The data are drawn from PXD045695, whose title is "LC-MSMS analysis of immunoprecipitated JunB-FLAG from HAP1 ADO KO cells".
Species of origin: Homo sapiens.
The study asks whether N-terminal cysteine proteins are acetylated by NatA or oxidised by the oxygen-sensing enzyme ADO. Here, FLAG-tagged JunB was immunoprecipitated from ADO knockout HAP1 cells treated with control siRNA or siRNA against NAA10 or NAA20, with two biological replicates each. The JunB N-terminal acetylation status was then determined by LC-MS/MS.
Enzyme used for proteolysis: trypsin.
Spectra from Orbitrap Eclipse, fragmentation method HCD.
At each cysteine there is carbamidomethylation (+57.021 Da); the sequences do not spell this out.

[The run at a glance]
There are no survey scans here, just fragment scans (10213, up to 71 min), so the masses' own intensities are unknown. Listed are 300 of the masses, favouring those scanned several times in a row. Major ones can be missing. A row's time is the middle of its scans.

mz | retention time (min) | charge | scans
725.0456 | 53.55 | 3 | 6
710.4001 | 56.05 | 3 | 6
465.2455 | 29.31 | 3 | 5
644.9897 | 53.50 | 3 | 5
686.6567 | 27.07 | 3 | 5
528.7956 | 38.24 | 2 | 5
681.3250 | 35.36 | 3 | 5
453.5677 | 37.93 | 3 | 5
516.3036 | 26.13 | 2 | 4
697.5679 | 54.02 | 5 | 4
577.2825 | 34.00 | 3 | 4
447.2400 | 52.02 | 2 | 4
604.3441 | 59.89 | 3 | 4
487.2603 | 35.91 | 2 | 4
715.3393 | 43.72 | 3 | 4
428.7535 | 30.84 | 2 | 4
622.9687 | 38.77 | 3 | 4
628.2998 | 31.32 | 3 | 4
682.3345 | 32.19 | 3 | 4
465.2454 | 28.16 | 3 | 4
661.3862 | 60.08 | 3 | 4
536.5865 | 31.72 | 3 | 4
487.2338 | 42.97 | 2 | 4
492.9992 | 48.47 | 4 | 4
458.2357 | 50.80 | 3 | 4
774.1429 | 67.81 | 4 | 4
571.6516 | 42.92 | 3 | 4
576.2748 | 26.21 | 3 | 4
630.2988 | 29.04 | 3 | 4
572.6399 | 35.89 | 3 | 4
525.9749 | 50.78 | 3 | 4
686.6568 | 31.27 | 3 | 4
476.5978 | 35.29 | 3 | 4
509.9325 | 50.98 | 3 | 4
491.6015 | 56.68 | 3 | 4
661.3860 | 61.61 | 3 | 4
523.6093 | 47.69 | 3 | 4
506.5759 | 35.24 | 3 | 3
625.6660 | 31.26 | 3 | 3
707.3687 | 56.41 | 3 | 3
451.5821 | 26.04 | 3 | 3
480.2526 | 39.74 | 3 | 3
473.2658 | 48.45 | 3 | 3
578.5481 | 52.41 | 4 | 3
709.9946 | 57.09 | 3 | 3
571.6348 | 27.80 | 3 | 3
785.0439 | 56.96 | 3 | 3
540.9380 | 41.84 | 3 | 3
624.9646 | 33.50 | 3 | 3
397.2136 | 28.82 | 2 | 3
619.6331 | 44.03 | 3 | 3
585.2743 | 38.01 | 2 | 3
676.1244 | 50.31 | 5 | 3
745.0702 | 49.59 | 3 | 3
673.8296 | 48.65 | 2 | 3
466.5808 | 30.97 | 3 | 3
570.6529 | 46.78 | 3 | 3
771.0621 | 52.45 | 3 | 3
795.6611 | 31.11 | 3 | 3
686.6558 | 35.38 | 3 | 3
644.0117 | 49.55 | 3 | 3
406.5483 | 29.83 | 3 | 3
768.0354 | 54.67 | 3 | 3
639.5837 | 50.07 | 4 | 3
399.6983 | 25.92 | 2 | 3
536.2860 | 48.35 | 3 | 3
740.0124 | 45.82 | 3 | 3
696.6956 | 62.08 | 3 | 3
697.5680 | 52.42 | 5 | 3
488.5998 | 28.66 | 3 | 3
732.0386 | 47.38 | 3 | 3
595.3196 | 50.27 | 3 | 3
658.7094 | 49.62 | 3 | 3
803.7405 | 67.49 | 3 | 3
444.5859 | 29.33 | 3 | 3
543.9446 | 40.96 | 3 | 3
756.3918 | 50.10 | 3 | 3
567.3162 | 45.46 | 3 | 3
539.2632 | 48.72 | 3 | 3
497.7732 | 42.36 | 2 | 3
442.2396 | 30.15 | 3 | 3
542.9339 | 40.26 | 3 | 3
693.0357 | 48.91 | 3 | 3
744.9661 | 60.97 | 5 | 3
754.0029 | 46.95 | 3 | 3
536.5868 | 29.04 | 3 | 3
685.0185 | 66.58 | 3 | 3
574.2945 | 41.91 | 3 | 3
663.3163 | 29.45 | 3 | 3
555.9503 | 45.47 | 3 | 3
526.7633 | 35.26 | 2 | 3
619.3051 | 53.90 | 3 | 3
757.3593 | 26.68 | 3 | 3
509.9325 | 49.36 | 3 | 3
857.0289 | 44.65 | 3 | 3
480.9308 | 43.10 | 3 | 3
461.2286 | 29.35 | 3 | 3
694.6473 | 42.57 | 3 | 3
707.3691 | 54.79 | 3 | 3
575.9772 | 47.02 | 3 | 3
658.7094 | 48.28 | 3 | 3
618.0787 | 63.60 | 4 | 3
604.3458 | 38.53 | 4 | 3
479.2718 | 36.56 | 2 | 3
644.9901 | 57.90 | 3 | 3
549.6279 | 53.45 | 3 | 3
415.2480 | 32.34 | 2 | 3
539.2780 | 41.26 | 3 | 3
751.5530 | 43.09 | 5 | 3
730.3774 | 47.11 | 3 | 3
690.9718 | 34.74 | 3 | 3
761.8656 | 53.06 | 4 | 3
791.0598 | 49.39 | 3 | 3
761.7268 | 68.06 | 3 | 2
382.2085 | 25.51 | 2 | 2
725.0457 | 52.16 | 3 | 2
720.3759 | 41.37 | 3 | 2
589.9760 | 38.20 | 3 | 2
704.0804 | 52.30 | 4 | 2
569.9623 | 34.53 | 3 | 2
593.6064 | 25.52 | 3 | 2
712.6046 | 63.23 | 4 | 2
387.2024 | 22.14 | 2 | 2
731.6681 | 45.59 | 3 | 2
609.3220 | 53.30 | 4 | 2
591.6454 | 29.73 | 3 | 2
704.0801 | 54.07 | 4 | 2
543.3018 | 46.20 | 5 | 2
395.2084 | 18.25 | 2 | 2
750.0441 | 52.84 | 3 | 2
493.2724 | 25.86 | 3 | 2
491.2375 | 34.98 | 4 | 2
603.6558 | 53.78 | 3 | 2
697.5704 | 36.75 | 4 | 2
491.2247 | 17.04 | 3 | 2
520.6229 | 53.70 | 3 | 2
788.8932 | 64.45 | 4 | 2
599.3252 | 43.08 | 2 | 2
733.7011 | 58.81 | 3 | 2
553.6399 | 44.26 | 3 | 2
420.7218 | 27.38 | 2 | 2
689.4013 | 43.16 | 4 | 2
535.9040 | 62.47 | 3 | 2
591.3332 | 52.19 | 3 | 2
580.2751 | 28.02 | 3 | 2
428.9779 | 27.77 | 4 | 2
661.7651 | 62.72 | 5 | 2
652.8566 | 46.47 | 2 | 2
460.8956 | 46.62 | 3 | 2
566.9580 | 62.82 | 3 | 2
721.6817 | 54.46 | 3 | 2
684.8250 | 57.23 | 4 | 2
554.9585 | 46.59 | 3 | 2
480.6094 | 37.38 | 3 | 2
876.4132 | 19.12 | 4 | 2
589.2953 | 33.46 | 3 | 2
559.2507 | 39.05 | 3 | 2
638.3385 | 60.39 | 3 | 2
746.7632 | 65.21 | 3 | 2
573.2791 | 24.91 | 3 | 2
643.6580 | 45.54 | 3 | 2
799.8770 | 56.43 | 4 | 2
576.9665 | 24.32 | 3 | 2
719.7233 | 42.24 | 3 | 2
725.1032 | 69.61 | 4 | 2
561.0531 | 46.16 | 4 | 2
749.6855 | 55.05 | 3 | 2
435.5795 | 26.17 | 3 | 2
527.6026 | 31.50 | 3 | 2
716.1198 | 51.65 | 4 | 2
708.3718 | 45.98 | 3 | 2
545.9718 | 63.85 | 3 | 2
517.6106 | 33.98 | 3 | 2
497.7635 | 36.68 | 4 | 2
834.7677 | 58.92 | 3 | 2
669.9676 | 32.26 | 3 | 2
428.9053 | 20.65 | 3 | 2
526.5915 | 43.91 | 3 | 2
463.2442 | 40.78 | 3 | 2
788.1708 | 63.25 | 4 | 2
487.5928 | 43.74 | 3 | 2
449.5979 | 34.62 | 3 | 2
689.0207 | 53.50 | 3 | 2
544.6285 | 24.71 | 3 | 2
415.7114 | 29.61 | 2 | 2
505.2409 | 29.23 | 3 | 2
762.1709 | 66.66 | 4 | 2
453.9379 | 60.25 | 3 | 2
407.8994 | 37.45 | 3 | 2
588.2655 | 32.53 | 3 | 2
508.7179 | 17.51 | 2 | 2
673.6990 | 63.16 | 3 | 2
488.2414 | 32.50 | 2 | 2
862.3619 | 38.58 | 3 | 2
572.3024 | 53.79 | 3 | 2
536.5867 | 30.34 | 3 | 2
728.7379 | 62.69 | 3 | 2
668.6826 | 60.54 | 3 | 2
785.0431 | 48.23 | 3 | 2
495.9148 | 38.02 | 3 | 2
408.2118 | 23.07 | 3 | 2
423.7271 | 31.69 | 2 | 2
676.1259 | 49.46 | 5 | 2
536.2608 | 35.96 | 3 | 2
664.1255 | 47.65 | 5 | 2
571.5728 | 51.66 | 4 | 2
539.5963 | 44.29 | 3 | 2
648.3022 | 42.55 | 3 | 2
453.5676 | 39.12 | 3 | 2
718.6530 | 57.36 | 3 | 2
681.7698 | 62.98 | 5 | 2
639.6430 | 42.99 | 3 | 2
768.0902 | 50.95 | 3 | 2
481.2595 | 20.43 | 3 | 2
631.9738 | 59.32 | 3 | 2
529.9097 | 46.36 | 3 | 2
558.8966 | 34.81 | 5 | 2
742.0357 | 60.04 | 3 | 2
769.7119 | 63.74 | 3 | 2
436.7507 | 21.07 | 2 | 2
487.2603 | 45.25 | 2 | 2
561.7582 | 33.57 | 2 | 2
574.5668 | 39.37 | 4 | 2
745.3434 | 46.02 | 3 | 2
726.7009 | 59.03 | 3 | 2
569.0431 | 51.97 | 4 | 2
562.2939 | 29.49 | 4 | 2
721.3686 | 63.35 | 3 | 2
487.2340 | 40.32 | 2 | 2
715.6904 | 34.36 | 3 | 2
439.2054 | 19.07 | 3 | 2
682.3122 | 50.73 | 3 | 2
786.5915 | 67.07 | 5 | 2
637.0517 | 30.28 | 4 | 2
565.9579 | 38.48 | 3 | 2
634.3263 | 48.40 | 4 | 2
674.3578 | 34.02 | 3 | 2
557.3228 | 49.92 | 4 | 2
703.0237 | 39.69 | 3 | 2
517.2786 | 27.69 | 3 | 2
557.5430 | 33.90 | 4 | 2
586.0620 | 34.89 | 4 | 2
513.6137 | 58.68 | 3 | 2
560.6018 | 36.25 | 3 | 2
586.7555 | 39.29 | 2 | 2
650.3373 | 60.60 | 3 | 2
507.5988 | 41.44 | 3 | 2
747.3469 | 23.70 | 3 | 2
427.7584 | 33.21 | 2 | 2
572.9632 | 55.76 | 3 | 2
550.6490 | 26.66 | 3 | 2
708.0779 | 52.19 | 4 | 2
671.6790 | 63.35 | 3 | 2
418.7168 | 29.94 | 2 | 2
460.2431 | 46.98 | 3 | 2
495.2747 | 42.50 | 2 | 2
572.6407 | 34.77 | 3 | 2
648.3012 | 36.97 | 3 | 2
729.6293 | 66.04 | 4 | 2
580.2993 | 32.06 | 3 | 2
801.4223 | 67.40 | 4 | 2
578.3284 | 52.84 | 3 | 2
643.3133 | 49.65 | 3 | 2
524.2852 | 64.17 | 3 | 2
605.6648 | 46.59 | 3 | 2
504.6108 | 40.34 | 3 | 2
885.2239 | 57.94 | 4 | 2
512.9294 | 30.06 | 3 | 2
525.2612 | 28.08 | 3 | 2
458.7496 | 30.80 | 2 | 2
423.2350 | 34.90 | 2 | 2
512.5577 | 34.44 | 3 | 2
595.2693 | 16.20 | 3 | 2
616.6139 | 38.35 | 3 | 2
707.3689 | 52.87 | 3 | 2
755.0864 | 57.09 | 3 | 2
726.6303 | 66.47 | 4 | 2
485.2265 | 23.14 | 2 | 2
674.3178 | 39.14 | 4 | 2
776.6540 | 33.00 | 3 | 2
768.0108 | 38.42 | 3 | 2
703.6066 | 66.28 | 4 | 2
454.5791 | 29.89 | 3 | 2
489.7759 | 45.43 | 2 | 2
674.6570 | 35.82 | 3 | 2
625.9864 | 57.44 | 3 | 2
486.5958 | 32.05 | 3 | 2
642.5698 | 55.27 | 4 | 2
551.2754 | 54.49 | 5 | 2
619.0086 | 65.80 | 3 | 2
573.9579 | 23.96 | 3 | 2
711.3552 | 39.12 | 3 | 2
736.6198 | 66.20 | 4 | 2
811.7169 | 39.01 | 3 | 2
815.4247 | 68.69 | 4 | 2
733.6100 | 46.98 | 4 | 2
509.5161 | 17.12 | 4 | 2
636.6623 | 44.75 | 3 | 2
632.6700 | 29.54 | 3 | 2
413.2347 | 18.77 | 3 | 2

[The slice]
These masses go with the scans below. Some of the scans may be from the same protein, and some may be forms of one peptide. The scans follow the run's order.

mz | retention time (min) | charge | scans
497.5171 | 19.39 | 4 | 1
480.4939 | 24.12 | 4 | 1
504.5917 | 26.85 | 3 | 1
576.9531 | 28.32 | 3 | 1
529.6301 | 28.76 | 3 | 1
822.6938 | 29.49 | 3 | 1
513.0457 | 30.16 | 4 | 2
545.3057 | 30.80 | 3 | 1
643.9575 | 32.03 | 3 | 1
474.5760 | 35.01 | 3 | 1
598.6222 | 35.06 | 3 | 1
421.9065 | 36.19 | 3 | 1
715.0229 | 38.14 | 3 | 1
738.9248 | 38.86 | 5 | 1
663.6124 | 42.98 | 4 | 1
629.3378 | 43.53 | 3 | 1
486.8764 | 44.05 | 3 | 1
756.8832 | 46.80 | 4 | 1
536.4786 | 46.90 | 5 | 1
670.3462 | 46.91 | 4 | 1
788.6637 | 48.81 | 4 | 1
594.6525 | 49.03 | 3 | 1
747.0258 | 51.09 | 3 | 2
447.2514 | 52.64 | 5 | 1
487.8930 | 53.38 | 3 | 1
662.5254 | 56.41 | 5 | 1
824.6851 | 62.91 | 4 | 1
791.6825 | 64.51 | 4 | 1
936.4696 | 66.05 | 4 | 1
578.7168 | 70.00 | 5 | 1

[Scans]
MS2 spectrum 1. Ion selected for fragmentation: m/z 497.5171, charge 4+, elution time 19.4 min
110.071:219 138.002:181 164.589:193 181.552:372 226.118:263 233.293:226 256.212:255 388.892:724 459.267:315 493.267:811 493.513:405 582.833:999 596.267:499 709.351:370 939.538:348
Ranking:
1. HTLDELNPQKSKHQGVR - fairly high, 90%
Fragment annotation:
582.833 → y10²⁺
388.892 → y10³⁺
596.267 → b5
709.351 → b6
459.267 → y4
226.118 → int. PQ
110.071 → immonium H

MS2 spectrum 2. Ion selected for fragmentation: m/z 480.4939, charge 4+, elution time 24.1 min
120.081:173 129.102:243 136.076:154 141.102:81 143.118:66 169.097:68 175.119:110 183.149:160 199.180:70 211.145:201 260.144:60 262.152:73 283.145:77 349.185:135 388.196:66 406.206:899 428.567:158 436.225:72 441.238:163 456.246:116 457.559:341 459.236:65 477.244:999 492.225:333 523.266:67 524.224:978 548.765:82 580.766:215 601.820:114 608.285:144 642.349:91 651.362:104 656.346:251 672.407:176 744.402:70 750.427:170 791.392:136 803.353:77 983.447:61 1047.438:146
Ranking:
1. MKEKQDKIYFMAGSSR - fairly high, 90%
Fragment annotation:
477.244 → y5
406.206 → y4
656.346 → b10²⁺
120.081 → immonium F
136.076 → immonium Y
608.285 → y6
349.185 → y3
175.119 → y1
262.152 → y2
436.225 → b7-NH3²⁺
388.196 → y4-H2O
459.236 → y5-H2O
260.144 → b2

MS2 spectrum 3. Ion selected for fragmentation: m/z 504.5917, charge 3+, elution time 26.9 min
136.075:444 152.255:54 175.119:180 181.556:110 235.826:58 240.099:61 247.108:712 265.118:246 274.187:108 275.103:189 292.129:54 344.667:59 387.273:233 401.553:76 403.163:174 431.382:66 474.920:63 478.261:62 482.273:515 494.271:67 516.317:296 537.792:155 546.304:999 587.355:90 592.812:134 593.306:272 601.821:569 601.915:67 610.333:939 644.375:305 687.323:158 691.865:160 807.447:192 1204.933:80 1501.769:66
Ranking:
1. EYQQRYGAEIVR - high, 99%
Fragment annotation:
546.304 → y9²⁺
610.333 → y10²⁺
601.821 → y10-NH3²⁺
482.273 → y8²⁺
136.075 → immonium Y
644.375 → y6
516.317 → y4
265.118 → a2
387.273 → y3
807.447 → y7
275.103 → b2-H2O
175.119 → y1
403.163 → b3-H2O
691.865 → y11²⁺
687.323 → b5-H2O
537.792 → y9-NH3²⁺
274.187 → y2
587.355 → y5
292.129 → int. YQ

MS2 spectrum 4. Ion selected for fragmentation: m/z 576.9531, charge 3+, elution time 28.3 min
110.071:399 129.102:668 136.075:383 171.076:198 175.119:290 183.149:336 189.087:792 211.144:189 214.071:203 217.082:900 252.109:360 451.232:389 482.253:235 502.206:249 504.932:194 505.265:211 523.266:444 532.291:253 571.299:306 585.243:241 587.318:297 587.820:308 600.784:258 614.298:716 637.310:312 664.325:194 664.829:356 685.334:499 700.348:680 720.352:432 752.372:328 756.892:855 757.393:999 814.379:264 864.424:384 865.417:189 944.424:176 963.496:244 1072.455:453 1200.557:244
Ranking:
1. SELAKKEEEAYFER - high, 99%
Fragment annotation:
757.393 → y12²⁺ 13C
217.082 → b2
756.892 → y12²⁺
189.087 → a2
614.298 → y4
700.348 → y11²⁺
685.334 → y5
1072.455 → y8
451.232 → y3
136.075 → immonium Y
664.829 → y10²⁺
175.119 → y1
814.379 → y6
600.784 → y9²⁺
1200.557 → y9
505.265 → y12³⁺ 13C
504.932 → y12³⁺

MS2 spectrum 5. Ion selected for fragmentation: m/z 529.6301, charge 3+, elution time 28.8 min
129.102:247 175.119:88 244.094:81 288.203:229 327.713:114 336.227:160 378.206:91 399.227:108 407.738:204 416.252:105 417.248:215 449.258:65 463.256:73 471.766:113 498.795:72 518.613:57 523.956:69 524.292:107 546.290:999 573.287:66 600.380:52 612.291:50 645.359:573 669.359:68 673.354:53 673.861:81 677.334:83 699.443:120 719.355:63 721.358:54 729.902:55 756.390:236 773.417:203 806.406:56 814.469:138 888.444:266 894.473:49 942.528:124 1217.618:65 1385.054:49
Ranking:
1. KIKETVDQVEELR - high, 99%
Fragment annotation:
546.290 → y4
645.359 → y5
888.444 → y7
756.390 → y6-NH3
288.203 → y2
417.248 → y3
407.738 → b7²⁺
773.417 → y6
814.469 → b7
942.528 → b8
699.443 → b6
471.766 → b8²⁺
524.292 → precursor-NH3³⁺ 13C
378.206 → y6-H2O²⁺
175.119 → y1
673.861 → y11²⁺ 13C
244.094 → int. DQ
463.256 → b8-NH3²⁺
523.956 → precursor-NH3³⁺
729.902 → y12²⁺
673.354 → y11²⁺

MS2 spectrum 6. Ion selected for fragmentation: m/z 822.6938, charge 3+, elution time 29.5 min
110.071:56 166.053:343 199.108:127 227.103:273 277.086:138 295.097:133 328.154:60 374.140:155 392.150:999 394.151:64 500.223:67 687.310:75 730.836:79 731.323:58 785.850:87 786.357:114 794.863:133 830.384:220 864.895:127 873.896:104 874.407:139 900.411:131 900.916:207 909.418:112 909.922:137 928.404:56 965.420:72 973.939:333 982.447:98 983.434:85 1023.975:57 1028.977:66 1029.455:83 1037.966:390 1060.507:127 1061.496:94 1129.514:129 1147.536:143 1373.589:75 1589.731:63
Ranking:
1. TNFHQRFESPESQASAEQPEM[Oxidation] - high, 99%
Fragment annotation:
392.150 → y3
1037.966 → b18²⁺
166.053 → y1
973.939 → b17²⁺
227.103 → int. PE
830.384 → b14²⁺
900.916 → b16-NH3²⁺
374.140 → y3-H2O
1147.536 → b9
277.086 → y2-H2O
909.922 → b16²⁺ 13C
794.863 → b13²⁺
295.097 → y2
900.411 → b16-H2O²⁺
1129.514 → b9-H2O
199.108 → int. PE-CO
864.895 → b15-H2O²⁺
1060.507 → b8
786.357 → b13-NH3²⁺
909.418 → b16²⁺
873.896 → b15²⁺
785.850 → b13-H2O²⁺
1029.455 → b18-NH3²⁺
730.836 → b12²⁺
687.310 → b11²⁺
965.420 → b17-NH3²⁺
500.223 → b4
1028.977 → b18-H2O²⁺
328.154 → y3-CH4SO
110.071 → immonium H

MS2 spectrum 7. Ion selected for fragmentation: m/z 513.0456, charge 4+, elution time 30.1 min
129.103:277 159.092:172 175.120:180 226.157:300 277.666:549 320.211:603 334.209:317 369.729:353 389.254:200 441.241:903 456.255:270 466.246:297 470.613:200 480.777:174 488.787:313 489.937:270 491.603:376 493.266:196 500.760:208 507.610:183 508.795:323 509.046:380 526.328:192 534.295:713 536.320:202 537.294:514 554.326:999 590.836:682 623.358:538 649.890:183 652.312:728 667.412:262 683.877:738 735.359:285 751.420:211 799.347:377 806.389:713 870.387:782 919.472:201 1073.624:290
Ranking:
1. VLRENGKYIPKQSFLTR - fairly high, 90%
Fragment annotation:
623.358 → y5
509.046 → precursor-NH3⁴⁺ 13C
508.795 → precursor-NH3⁴⁺
488.787 → y8²⁺
1073.624 → b9
751.420 → y6
536.320 → y4
389.254 → y3
649.890 → b11²⁺
175.120 → y1
480.777 → b8²⁺
Likely also present: RFHLIAM[Oxidation]DAYQR [z=3] - b3 441.241, y3 466.246, b4 554.326, y5 652.312, b5 667.412, y6 799.347, y7 870.387

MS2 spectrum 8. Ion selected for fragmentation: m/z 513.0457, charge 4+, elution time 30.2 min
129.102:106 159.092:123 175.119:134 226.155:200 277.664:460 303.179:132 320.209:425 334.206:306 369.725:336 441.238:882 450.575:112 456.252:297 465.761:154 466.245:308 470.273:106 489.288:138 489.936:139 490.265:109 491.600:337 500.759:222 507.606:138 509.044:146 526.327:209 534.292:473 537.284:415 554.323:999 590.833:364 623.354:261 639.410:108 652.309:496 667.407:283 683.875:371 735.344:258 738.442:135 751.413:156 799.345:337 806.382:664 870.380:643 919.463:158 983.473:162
The same precursor as scan 7 and at about the same time. The peaks in common include that scan's y1, y5 and y6.
Ranking:
1. VLRENGKYIPKQSFLTR - low, 60%
Fragment annotation:
623.354 → y5
751.413 → y6
175.119 → y1
303.179 → y5-H2O²⁺
Likely also present: RFHLIAM[Oxidation]DAYQR [z=3] - b3 441.238, b4 554.323, y5 652.309, b5 667.407, b6 738.442, y6 799.345, y7 870.380

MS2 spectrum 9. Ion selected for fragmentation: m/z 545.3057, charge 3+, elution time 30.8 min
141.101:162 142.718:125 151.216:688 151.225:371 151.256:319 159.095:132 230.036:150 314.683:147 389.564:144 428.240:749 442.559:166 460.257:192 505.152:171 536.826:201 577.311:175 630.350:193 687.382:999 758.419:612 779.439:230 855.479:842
Ranking:
1. HSKLLAEPAGGLVGER - fairly high, 90%
Fragment annotation:
687.382 → y7
855.479 → y9
428.240 → y9²⁺
758.419 → y8
779.439 → b7
630.350 → y6
460.257 → y4

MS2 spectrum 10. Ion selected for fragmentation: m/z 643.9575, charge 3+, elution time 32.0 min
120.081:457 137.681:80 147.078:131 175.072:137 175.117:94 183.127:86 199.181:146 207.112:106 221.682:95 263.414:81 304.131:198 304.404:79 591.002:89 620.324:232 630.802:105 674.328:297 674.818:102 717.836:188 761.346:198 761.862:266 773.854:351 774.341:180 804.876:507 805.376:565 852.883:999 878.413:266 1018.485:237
Ranking:
1. SSFSSSSELSSSHGPGFSR - high, 99%
Fragment annotation:
805.376 → y16²⁺ 13C
804.876 → y16²⁺
120.081 → immonium F
674.328 → y13²⁺
878.413 → y17²⁺
1018.485 → y10
620.324 → y6
304.131 → b3-H2O
761.346 → y15²⁺
717.836 → y14²⁺
175.072 → b2
147.078 → a2
630.802 → y12²⁺
175.117 → y1

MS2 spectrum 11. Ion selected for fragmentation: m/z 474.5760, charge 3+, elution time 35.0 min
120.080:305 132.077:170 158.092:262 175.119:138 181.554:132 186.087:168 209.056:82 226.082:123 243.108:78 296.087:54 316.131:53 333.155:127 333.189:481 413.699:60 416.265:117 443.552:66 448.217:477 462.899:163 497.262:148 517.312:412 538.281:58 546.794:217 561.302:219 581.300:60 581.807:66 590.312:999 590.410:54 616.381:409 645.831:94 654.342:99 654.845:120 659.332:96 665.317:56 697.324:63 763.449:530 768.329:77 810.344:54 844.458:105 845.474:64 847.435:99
Ranking:
1. NQSVREFLDGTR - high, 99%
Fragment annotation:
590.312 → y10²⁺
333.189 → y3
448.217 → y4
120.080 → immonium F
158.092 → y1-NH3
561.302 → y5
546.794 → y9²⁺
497.262 → y8²⁺
175.119 → y1
226.082 → b2-NH3
654.845 → y11²⁺ 13C
654.342 → y11²⁺
645.831 → y11-NH3²⁺
243.108 → b2
581.807 → y10-H2O²⁺ 13C
697.324 → b6-NH3
581.300 → y10-H2O²⁺
538.281 → y9-NH3²⁺
Likely also present: NAFVTGIAR [z=2] - b2 186.087, b3 333.155, y4 416.265, y5 517.312, y6 616.381, y7 763.449

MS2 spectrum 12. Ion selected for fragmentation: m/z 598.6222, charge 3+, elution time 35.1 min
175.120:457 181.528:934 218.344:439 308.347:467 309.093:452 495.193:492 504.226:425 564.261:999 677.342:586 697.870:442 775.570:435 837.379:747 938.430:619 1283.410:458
Ranking:
1. GQRWTVQTCLTCQR - fairly high, 90%
Fragment annotation:
564.261 → y4
837.379 → y6
938.430 → y7
677.342 → y5
175.120 → y1

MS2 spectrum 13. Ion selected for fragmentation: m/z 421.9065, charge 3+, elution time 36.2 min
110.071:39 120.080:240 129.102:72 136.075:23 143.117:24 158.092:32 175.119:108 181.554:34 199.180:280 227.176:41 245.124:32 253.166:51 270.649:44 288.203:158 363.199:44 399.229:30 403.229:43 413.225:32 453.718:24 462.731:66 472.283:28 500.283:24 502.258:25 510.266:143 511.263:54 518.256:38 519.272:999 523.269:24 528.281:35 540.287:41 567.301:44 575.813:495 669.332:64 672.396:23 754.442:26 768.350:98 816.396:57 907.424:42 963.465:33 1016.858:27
Ranking:
1. LILREEFTSR - high, 99%
Fragment annotation:
519.272 → y8²⁺
575.813 → y9²⁺
199.180 → a2
120.080 → immonium F
510.266 → y4
175.119 → y1
768.350 → y6
462.731 → y7²⁺
363.199 → y3
567.301 → y9-NH3²⁺
907.424 → y7-NH3
227.176 → b2
528.281 → int. LREE
158.092 → y1-NH3
245.124 → y2-NH3
754.442 → b6

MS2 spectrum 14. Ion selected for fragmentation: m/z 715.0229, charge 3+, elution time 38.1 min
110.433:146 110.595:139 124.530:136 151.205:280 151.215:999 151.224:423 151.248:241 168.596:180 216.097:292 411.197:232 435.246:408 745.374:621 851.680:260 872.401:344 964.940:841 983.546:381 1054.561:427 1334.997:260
Ranking:
1. SGMREALSQEAGGPEVQQLR - low, 60%
Fragment annotation:
745.374 → b7
1054.561 → y10
435.246 → y7²⁺
983.546 → y9

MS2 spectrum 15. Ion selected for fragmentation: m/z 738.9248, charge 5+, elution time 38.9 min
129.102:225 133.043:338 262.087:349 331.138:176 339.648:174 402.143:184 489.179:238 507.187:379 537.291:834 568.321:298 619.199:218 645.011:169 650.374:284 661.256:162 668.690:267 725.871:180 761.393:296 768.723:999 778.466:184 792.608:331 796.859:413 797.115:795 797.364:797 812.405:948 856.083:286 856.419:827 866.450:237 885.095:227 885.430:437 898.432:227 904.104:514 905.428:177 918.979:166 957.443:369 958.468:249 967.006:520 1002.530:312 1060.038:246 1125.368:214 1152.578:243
Ranking:
1. TCSASPGCCGSMMGQDAPWKAEADAGGTAKLPHQR - high, 99%
Fragment annotation:
768.723 → y22³⁺
812.405 → y23³⁺
537.291 → y4
856.419 → y24³⁺ 13C
967.006 → y18²⁺
904.104 → y26³⁺
885.430 → y25³⁺ 13C
507.187 → b5
957.443 → y27³⁺
262.087 → b2
133.043 → immonium C(cam)
1002.530 → y19²⁺
568.321 → y11²⁺
761.393 → y15²⁺
856.083 → y24³⁺
650.374 → y5
668.690 → y19³⁺
1060.038 → y20²⁺
1152.578 → y22²⁺
489.179 → b5-H2O
885.095 → y25³⁺
619.199 → int. PGCCGS
1125.368 → b11
778.466 → y6
402.143 → b4-H2O
725.871 → y14²⁺
645.011 → y18³⁺
661.256 → b7

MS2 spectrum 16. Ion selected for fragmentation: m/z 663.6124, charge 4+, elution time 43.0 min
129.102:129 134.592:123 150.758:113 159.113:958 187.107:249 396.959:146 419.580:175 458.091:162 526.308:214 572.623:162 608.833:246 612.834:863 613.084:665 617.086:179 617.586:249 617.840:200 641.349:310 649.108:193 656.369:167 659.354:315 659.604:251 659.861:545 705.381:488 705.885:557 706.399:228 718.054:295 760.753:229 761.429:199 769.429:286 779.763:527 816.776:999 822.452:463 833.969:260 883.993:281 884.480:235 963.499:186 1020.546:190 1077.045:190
Ranking:
1. SVQGKLNSATQKQTESYLRPLFR - fairly high, 90%
Fragment annotation:
159.113 → a2
612.834 → b12-H2O²⁺
705.885 → y11²⁺ 13C
779.763 → y20³⁺
705.381 → y11²⁺
822.452 → y21³⁺
659.354 → precursor-NH3⁴⁺
641.349 → y10²⁺
718.054 → y18³⁺
769.429 → y12²⁺
883.993 → y14²⁺
659.604 → precursor-NH3⁴⁺ 13C
187.107 → b2
884.480 → precursor³⁺
760.753 → y19³⁺
526.308 → y8²⁺
617.086 → y21⁴⁺

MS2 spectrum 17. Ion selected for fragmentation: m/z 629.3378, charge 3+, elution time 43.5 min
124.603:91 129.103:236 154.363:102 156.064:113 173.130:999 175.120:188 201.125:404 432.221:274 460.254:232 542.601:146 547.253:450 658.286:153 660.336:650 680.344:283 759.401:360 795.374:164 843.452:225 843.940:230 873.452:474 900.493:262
Ranking:
1. SLLSQKENINVLDQER - high, 99%
Fragment annotation:
173.130 → a2
660.336 → y5
873.452 → y7
547.253 → y4
201.125 → b2
759.401 → y6
432.221 → y3
900.493 → b8
843.452 → y14²⁺
175.120 → y1

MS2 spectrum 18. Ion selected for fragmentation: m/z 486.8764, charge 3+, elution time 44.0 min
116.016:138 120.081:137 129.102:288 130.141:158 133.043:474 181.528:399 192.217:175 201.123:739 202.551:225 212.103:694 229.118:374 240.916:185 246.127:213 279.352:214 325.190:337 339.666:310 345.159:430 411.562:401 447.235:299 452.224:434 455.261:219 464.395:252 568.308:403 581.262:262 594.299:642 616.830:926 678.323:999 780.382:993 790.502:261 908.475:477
Ranking:
1. CLAFECPENYR - fairly high, 90%
Fragment annotation:
678.323 → y5
133.043 → a1
452.224 → y3
345.159 → b3
339.666 → y5²⁺
581.262 → y4
246.127 → a2
120.081 → immonium F
Likely also present: VEPNIKWFGNTR [z=3] - b2 229.118, y4 447.235, y5 594.299, y6 780.382, y7 908.475

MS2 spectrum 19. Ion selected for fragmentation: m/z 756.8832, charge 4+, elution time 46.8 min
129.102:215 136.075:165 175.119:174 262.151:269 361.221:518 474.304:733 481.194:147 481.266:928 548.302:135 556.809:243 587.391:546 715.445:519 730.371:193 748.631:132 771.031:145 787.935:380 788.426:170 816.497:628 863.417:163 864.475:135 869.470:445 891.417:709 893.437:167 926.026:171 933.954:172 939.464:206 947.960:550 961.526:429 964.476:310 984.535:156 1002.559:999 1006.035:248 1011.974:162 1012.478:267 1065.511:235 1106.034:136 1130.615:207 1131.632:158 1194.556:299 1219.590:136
Ranking:
1. KSGLQTDYATEKESADGLQGETQLLVSR - high, 99%
Fragment annotation:
1002.559 → y9
474.304 → y4
891.417 → b17²⁺
816.497 → y7
947.960 → b18²⁺
587.391 → y5
715.445 → y6
361.221 → y3
964.476 → b9
1194.556 → b11
262.151 → y2
1012.478 → b19²⁺ 13C
556.809 → y10-H2O²⁺
1065.511 → b10
1130.615 → y10
730.371 → b7
175.119 → y1
893.437 → b8
136.075 → immonium Y
1011.974 → b19²⁺
984.535 → y9-H2O
1219.590 → b23²⁺

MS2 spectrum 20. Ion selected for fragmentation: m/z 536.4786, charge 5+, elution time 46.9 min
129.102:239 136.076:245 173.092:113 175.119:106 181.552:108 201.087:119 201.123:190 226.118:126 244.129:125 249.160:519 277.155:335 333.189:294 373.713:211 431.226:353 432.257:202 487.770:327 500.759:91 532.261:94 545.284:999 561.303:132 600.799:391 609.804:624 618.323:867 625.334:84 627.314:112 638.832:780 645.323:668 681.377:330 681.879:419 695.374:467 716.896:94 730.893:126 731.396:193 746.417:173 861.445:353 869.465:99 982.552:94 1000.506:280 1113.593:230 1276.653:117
Ranking:
1. LYMKARPFPDGLAEDIDKGEVSAR - high, 99%
Fragment annotation:
545.284 → y10²⁺
618.323 → y6
638.832 → b11²⁺
645.323 → y12²⁺
609.804 → y11²⁺
249.160 → a2
695.374 → b12²⁺
600.799 → y11-H2O²⁺
861.445 → y8
431.226 → y8²⁺
277.155 → b2
487.770 → y9²⁺
333.189 → y3
136.076 → immonium Y
373.713 → y7²⁺
432.257 → y4
731.396 → b13²⁺ 13C
746.417 → y7
561.303 → y5
730.893 → b13²⁺
244.129 → int. DK
201.087 → int. AE
1276.653 → b11
173.092 → int. AE-CO
627.314 → int. PFPDGL
175.119 → y1

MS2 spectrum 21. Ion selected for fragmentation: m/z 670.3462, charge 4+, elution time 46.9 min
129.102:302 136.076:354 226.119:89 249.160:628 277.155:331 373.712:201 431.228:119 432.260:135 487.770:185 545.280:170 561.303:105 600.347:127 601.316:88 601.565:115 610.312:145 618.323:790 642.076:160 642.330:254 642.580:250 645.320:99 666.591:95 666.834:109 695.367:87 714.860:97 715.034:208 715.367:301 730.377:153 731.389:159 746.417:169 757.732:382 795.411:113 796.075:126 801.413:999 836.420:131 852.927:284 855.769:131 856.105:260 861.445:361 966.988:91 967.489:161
Same neutral mass as scan 20, in a different charge state and at about the same time. The peaks in common include that scan's y6, y7, y7²⁺, y8, y8²⁺, y9²⁺, y10²⁺ and y12²⁺.
Ranking:
1. LYMKARPFPDGLAEDIDKGEVSAR - high, 99%
Fragment annotation:
801.413 → y22³⁺
618.323 → y6
249.160 → a2
757.732 → y21³⁺
861.445 → y8
136.076 → immonium Y
277.155 → b2
715.367 → y20³⁺ 13C
852.927 → b15²⁺
856.105 → y23³⁺ 13C
642.330 → y23⁴⁺ 13C
642.580 → y23⁴⁺ 13C2
715.034 → y20³⁺
373.712 → y7²⁺
487.770 → y9²⁺
545.280 → y10²⁺
746.417 → y7
967.489 → b17²⁺ 13C
642.076 → y23⁴⁺
730.377 → y14²⁺
610.312 → b10²⁺
432.260 → y4
836.420 → y16²⁺
855.769 → y23³⁺
431.228 → y8²⁺
795.411 → b14²⁺
561.303 → y5
645.320 → y12²⁺
966.988 → b17²⁺
601.316 → b10-H2O²⁺
695.367 → b12²⁺

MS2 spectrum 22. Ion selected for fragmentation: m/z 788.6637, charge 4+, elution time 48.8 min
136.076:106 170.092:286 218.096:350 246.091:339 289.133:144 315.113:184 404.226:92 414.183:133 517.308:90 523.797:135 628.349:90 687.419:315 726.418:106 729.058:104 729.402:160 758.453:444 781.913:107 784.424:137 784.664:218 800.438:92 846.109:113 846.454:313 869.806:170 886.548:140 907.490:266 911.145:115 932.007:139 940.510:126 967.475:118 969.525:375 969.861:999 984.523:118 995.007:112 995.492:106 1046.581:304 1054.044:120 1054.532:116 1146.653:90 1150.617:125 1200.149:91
Ranking:
1. NMSVIAHVDHGKSTLTDSLVCKAGIIASAR - high, 99%
Fragment annotation:
969.861 → y28³⁺ 13C
758.453 → y8
969.525 → y28³⁺
218.096 → a2
246.091 → b2
687.419 → y7
1046.581 → y10
907.490 → y26³⁺
315.113 → b3-H2O
869.806 → y25³⁺
289.133 → int. CK
886.548 → y9
932.007 → y18²⁺
523.797 → y10²⁺
414.183 → b4-H2O
940.510 → y27³⁺
1150.617 → y22²⁺
967.475 → b9
846.109 → y24³⁺
995.007 → b19-H2O²⁺
995.492 → b19-NH3²⁺
729.058 → y21³⁺
404.226 → y4
800.438 → y23³⁺
1200.149 → y23²⁺
517.308 → y5

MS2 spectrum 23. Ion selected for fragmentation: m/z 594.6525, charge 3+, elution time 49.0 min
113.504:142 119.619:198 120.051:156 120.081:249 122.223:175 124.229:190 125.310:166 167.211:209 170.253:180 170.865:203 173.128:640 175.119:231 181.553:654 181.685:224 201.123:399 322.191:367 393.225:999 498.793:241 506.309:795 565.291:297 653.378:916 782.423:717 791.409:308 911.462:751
Ranking:
1. SLKKADVEEEFLAFR - high, 99%
Fragment annotation:
393.225 → y3
653.378 → y5
506.309 → y4
911.462 → y7
782.423 → y6
173.128 → a2
201.123 → b2
322.191 → y2
565.291 → b10²⁺
120.081 → immonium F
175.119 → y1

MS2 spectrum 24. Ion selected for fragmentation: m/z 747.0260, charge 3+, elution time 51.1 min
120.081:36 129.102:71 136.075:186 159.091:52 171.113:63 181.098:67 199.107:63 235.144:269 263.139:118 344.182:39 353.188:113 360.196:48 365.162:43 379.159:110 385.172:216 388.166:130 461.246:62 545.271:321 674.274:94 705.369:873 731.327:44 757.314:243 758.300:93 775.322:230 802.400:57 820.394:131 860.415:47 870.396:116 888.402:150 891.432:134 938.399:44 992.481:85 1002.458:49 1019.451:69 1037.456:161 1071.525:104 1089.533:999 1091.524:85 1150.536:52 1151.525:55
Ranking:
1. YVPGSSGSSNTLPTADPFTGAGR - fairly high, 90%
Fragment annotation:
1089.533 → y11
705.369 → y7
545.271 → y11²⁺
235.144 → a2
385.172 → int. PTAD
136.075 → immonium Y
1037.456 → b11
891.432 → y9
820.394 → y8
263.139 → b2
353.188 → y7²⁺
1071.525 → y11-H2O
992.481 → y10
1019.451 → b11-H2O
181.098 → int. PT-H2O
199.107 → int. PT
171.113 → int. PT-CO
461.246 → y5
1150.536 → b12
360.196 → b3
344.182 → y7-H2O²⁺
120.081 → immonium F

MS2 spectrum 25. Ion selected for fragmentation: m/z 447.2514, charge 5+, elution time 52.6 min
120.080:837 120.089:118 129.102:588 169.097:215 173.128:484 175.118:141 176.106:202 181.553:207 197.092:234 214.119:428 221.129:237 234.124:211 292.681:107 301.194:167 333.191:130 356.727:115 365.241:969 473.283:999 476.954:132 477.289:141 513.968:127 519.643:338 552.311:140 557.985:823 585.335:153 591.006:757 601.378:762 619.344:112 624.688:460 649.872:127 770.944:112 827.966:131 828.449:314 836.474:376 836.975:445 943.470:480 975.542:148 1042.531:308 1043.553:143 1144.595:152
Ranking:
1. VNFTVDQIRAIMDKKANIR - high, 99%
Fragment annotation:
473.283 → y4
365.241 → y6²⁺
120.080 → immonium F
557.985 → y14³⁺
601.378 → y5
591.006 → y15³⁺
624.688 → y16³⁺
836.975 → y14²⁺ 13C
214.119 → b2
836.474 → y14²⁺
519.643 → y13³⁺
197.092 → b2-NH3
301.194 → y5²⁺
975.542 → y8
175.118 → y1
477.289 → y12³⁺ 13C
476.954 → y12³⁺
333.191 → a3
649.872 → y11-NH3²⁺
356.727 → y6-NH3²⁺
292.681 → y5-NH3²⁺

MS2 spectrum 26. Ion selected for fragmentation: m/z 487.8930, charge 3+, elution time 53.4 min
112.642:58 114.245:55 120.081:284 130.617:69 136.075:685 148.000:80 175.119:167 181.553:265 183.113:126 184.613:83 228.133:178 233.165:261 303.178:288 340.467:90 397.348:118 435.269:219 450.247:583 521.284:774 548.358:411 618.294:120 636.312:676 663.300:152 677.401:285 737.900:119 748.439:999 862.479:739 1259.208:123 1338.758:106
Ranking:
1. LFGETDYDAFQR - high, 99%
Fragment annotation:
521.284 → y4
136.075 → immonium Y
636.312 → y5
450.247 → y3
303.178 → y2
120.081 → immonium F
233.165 → a2
175.119 → y1
663.300 → b6
618.294 → y5-H2O

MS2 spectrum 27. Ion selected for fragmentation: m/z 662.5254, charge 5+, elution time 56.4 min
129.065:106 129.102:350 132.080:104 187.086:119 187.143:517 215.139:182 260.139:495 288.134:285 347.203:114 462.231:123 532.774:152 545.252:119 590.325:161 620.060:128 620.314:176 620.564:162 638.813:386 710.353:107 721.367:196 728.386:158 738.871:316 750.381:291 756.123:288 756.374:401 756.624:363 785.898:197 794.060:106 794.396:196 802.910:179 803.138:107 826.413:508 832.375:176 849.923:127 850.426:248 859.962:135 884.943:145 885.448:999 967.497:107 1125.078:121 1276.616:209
Ranking:
1. TWGQKCAPMSDLTDLKSLPDTELMKDTAR - fairly high, 90%
Fragment annotation:
187.143 → int. LT-CO
826.413 → y22³⁺
260.139 → a2
638.813 → y11²⁺
738.871 → y13²⁺
750.381 → y20³⁺
288.134 → b2
1276.616 → y11
721.367 → y6
794.396 → y21³⁺ 13C
215.139 → int. LT
832.375 → b7
590.325 → y5
532.774 → y9²⁺
462.231 → y4
1125.078 → y20²⁺
347.203 → y3
967.497 → y17²⁺
794.060 → y21³⁺

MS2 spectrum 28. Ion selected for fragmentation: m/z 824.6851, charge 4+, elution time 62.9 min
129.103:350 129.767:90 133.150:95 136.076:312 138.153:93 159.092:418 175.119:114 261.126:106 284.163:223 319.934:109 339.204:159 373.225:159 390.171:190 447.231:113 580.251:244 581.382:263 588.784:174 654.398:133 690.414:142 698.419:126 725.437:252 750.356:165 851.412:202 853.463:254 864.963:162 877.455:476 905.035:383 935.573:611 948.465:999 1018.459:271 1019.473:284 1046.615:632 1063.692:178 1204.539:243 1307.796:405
Ranking:
1. TEKMAVDQDWPSVYPVAAPFKPSAVPLPVR - fairly high, 90%
Fragment annotation:
1046.615 → y20²⁺
935.573 → y9
159.092 → immonium W
1307.796 → y12
905.035 → y17²⁺
136.076 → immonium Y
1018.459 → b9
581.382 → y5
725.437 → y14²⁺
1204.539 → b10
284.163 → int. PSV
339.204 → int. PVAA
373.225 → int. PFK
654.398 → y12²⁺
175.119 → y1
261.126 → int. YP
Likely also present: DILKEMFPYEASTPTGISASCR [z=3] - y5 580.251, y8 851.412, b7 877.455, y9 948.465

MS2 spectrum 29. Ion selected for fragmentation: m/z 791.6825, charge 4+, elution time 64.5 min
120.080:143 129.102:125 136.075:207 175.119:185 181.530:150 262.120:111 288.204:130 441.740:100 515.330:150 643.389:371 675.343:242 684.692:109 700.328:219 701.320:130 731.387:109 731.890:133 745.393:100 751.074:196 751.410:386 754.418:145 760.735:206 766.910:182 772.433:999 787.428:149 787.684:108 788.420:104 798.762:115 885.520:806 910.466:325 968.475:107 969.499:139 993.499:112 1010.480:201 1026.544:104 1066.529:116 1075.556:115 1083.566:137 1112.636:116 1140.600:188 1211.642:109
Ranking:
1. AELRDDPIISTHLAKLYDNLLEQNLIR - high, 99%
Fragment annotation:
772.433 → y6
885.520 → y7
643.389 → y5
910.466 → b8
700.328 → b6
136.075 → immonium Y
175.119 → y1
766.910 → b14²⁺
515.330 → y4
787.428 → precursor-NH3⁴⁺
754.418 → y6-H2O
1083.566 → b19²⁺
731.890 → b13²⁺ 13C
288.204 → y2
1112.636 → y9
1211.642 → b11
731.387 → b13²⁺
684.692 → b18³⁺
787.684 → precursor-NH3⁴⁺ 13C
1026.544 → b18²⁺

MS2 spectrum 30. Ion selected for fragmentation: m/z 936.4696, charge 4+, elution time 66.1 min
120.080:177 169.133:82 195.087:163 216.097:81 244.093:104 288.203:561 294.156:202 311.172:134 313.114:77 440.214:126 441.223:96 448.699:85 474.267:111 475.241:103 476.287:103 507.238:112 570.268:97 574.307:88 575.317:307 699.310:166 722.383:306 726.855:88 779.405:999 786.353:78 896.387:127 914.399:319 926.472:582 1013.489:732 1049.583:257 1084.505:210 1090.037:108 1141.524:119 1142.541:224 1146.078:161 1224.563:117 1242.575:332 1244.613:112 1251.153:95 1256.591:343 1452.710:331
Ranking:
1. GHVFEESQVAGTPMFVVKAYLPVNESFGFTADLR - high, 99%
Fragment annotation:
779.405 → y7
926.472 → y8
288.203 → y2
1256.591 → y11
1242.575 → b12
1452.710 → y13
914.399 → b8
575.317 → y5
722.383 → y6
1142.541 → y10
1084.505 → b10
294.156 → b3
120.080 → immonium F
699.310 → b6
195.087 → b2
1146.078 → b21²⁺
311.172 → int. PVN
896.387 → b8-H2O
440.214 → int. PVNE
1141.524 → b11
1224.563 → b12-H2O
507.238 → b9²⁺
474.267 → y4
244.093 → int. NE
475.241 → int. PMFV
476.287 → int. KAYL
570.268 → b5
441.223 → b4
1251.153 → y22²⁺
726.855 → y13²⁺
574.307 → int. PMFVV
448.699 → b8-H2O²⁺
216.097 → int. SQ

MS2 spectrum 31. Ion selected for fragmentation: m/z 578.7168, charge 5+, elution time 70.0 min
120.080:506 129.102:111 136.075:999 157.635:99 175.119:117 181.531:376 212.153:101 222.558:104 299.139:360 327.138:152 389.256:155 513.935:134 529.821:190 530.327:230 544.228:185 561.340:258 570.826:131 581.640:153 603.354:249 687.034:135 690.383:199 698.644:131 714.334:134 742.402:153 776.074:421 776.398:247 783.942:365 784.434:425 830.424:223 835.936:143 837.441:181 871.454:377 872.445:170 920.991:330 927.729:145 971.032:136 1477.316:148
Ranking:
1. RIKEDEDDKTVLDLAVVLFETATLR - fairly high, 90%
Fragment annotation:
120.080 → immonium F
871.454 → b15²⁺
920.991 → b16²⁺
561.340 → y5
690.383 → y6
837.441 → y7
389.256 → y3
835.936 → b14²⁺
175.119 → y1

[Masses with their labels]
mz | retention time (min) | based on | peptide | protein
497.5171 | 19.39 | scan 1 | HTLDELNPQKSKHQGVR | PRKAA1
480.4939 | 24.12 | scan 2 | MKEKQDKIYFMAGSSR | HSP90B1
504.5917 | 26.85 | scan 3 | EYQQRYGAEIVR | CHST14
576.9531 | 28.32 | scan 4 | SELAKKEEEAYFER | PRPF18
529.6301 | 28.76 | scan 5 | KIKETVDQVEELR | DYNC1H1
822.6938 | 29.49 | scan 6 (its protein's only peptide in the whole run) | TNFHQRFESPESQASAEQPEM[Oxidation] | VPS26A (rests on one peptide)
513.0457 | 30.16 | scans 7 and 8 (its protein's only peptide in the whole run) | VLRENGKYIPKQSFLTR | EMC3 (rests on one peptide)
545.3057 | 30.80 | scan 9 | HSKLLAEPAGGLVGER | ITPK1
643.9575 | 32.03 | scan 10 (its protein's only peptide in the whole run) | SSFSSSSELSSSHGPGFSR | CNTNAP3B (or a close relative) (rests on one peptide)
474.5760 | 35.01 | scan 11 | NQSVREFLDGTR | PML
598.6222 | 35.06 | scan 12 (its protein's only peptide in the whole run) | GQRWTVQTCLTCQR | RPP21 (rests on one peptide)
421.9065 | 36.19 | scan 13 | LILREEFTSR | CCDC97
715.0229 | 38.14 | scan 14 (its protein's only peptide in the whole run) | SGMREALSQEAGGPEVQQLR (uncertain) | KLHL42, if the peptide is right (rests on one peptide)
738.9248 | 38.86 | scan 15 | TCSASPGCCGSMMGQDAPWKAEADAGGTAKLPHQR | ITPK1
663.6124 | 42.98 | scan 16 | SVQGKLNSATQKQTESYLRPLFR | PRPF18
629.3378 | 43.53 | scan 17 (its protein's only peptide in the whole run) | SLLSQKENINVLDQER | ANKRD52 (rests on one peptide)
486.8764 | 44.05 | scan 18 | CLAFECPENYR | FBLN1
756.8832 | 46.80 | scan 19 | KSGLQTDYATEKESADGLQGETQLLVSR | MKI67
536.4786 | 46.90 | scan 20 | LYMKARPFPDGLAEDIDKGEVSAR | EEF2
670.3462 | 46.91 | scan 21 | LYMKARPFPDGLAEDIDKGEVSAR | EEF2
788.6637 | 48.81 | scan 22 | NMSVIAHVDHGKSTLTDSLVCKAGIIASAR | EEF2
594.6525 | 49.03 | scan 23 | SLKKADVEEEFLAFR | MKI67
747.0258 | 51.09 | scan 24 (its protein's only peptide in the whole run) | YVPGSSGSSNTLPTADPFTGAGR | PLAA (rests on one peptide)
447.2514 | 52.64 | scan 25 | VNFTVDQIRAIMDKKANIR | EEF2
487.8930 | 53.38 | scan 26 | LFGETDYDAFQR | PRPF18
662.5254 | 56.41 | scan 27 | TWGQKCAPMSDLTDLKSLPDTELMKDTAR | MKI67
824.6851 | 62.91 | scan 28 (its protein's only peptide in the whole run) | TEKMAVDQDWPSVYPVAAPFKPSAVPLPVR | MRPS35 (rests on one peptide)
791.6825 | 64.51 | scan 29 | AELRDDPIISTHLAKLYDNLLEQNLIR | PSMD11
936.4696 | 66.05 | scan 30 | GHVFEESQVAGTPMFVVKAYLPVNESFGFTADLR | EEF2
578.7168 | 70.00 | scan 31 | RIKEDEDDKTVLDLAVVLFETATLR | HSP90B1

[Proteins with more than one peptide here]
- Scans 2 and 31: 2 peptides of Endoplasmin (HSP90B1, P14625). These scans cover residues 531-546 and 700-724 of its 803 residues.
- Scans 4, 16 and 26: 3 peptides of Pre-mRNA-splicing factor 18 (PRPF18, Q99633). These scans cover residues 31-44, 97-108 and 213-235 of its 342 residues.
- Scans 9 and 15: 2 peptides of Inositol-tetrakisphosphate 1-kinase (ITPK1, Q13572). These scans cover residues 338-388 of its 414 residues.
- Scans 19, 23 and 27: 3 peptides of Proliferation marker protein Ki-67 (MKI67, P46013). These scans cover residues 263-290, 953-981 and 1880-1894 of its 3256 residues.
- Scans 20, 21, 22, 25 and 30: 4 peptides of Elongation factor 2 (EEF2, P13639). These scans cover residues 2-50, 602-625 and 768-801 of its 858 residues.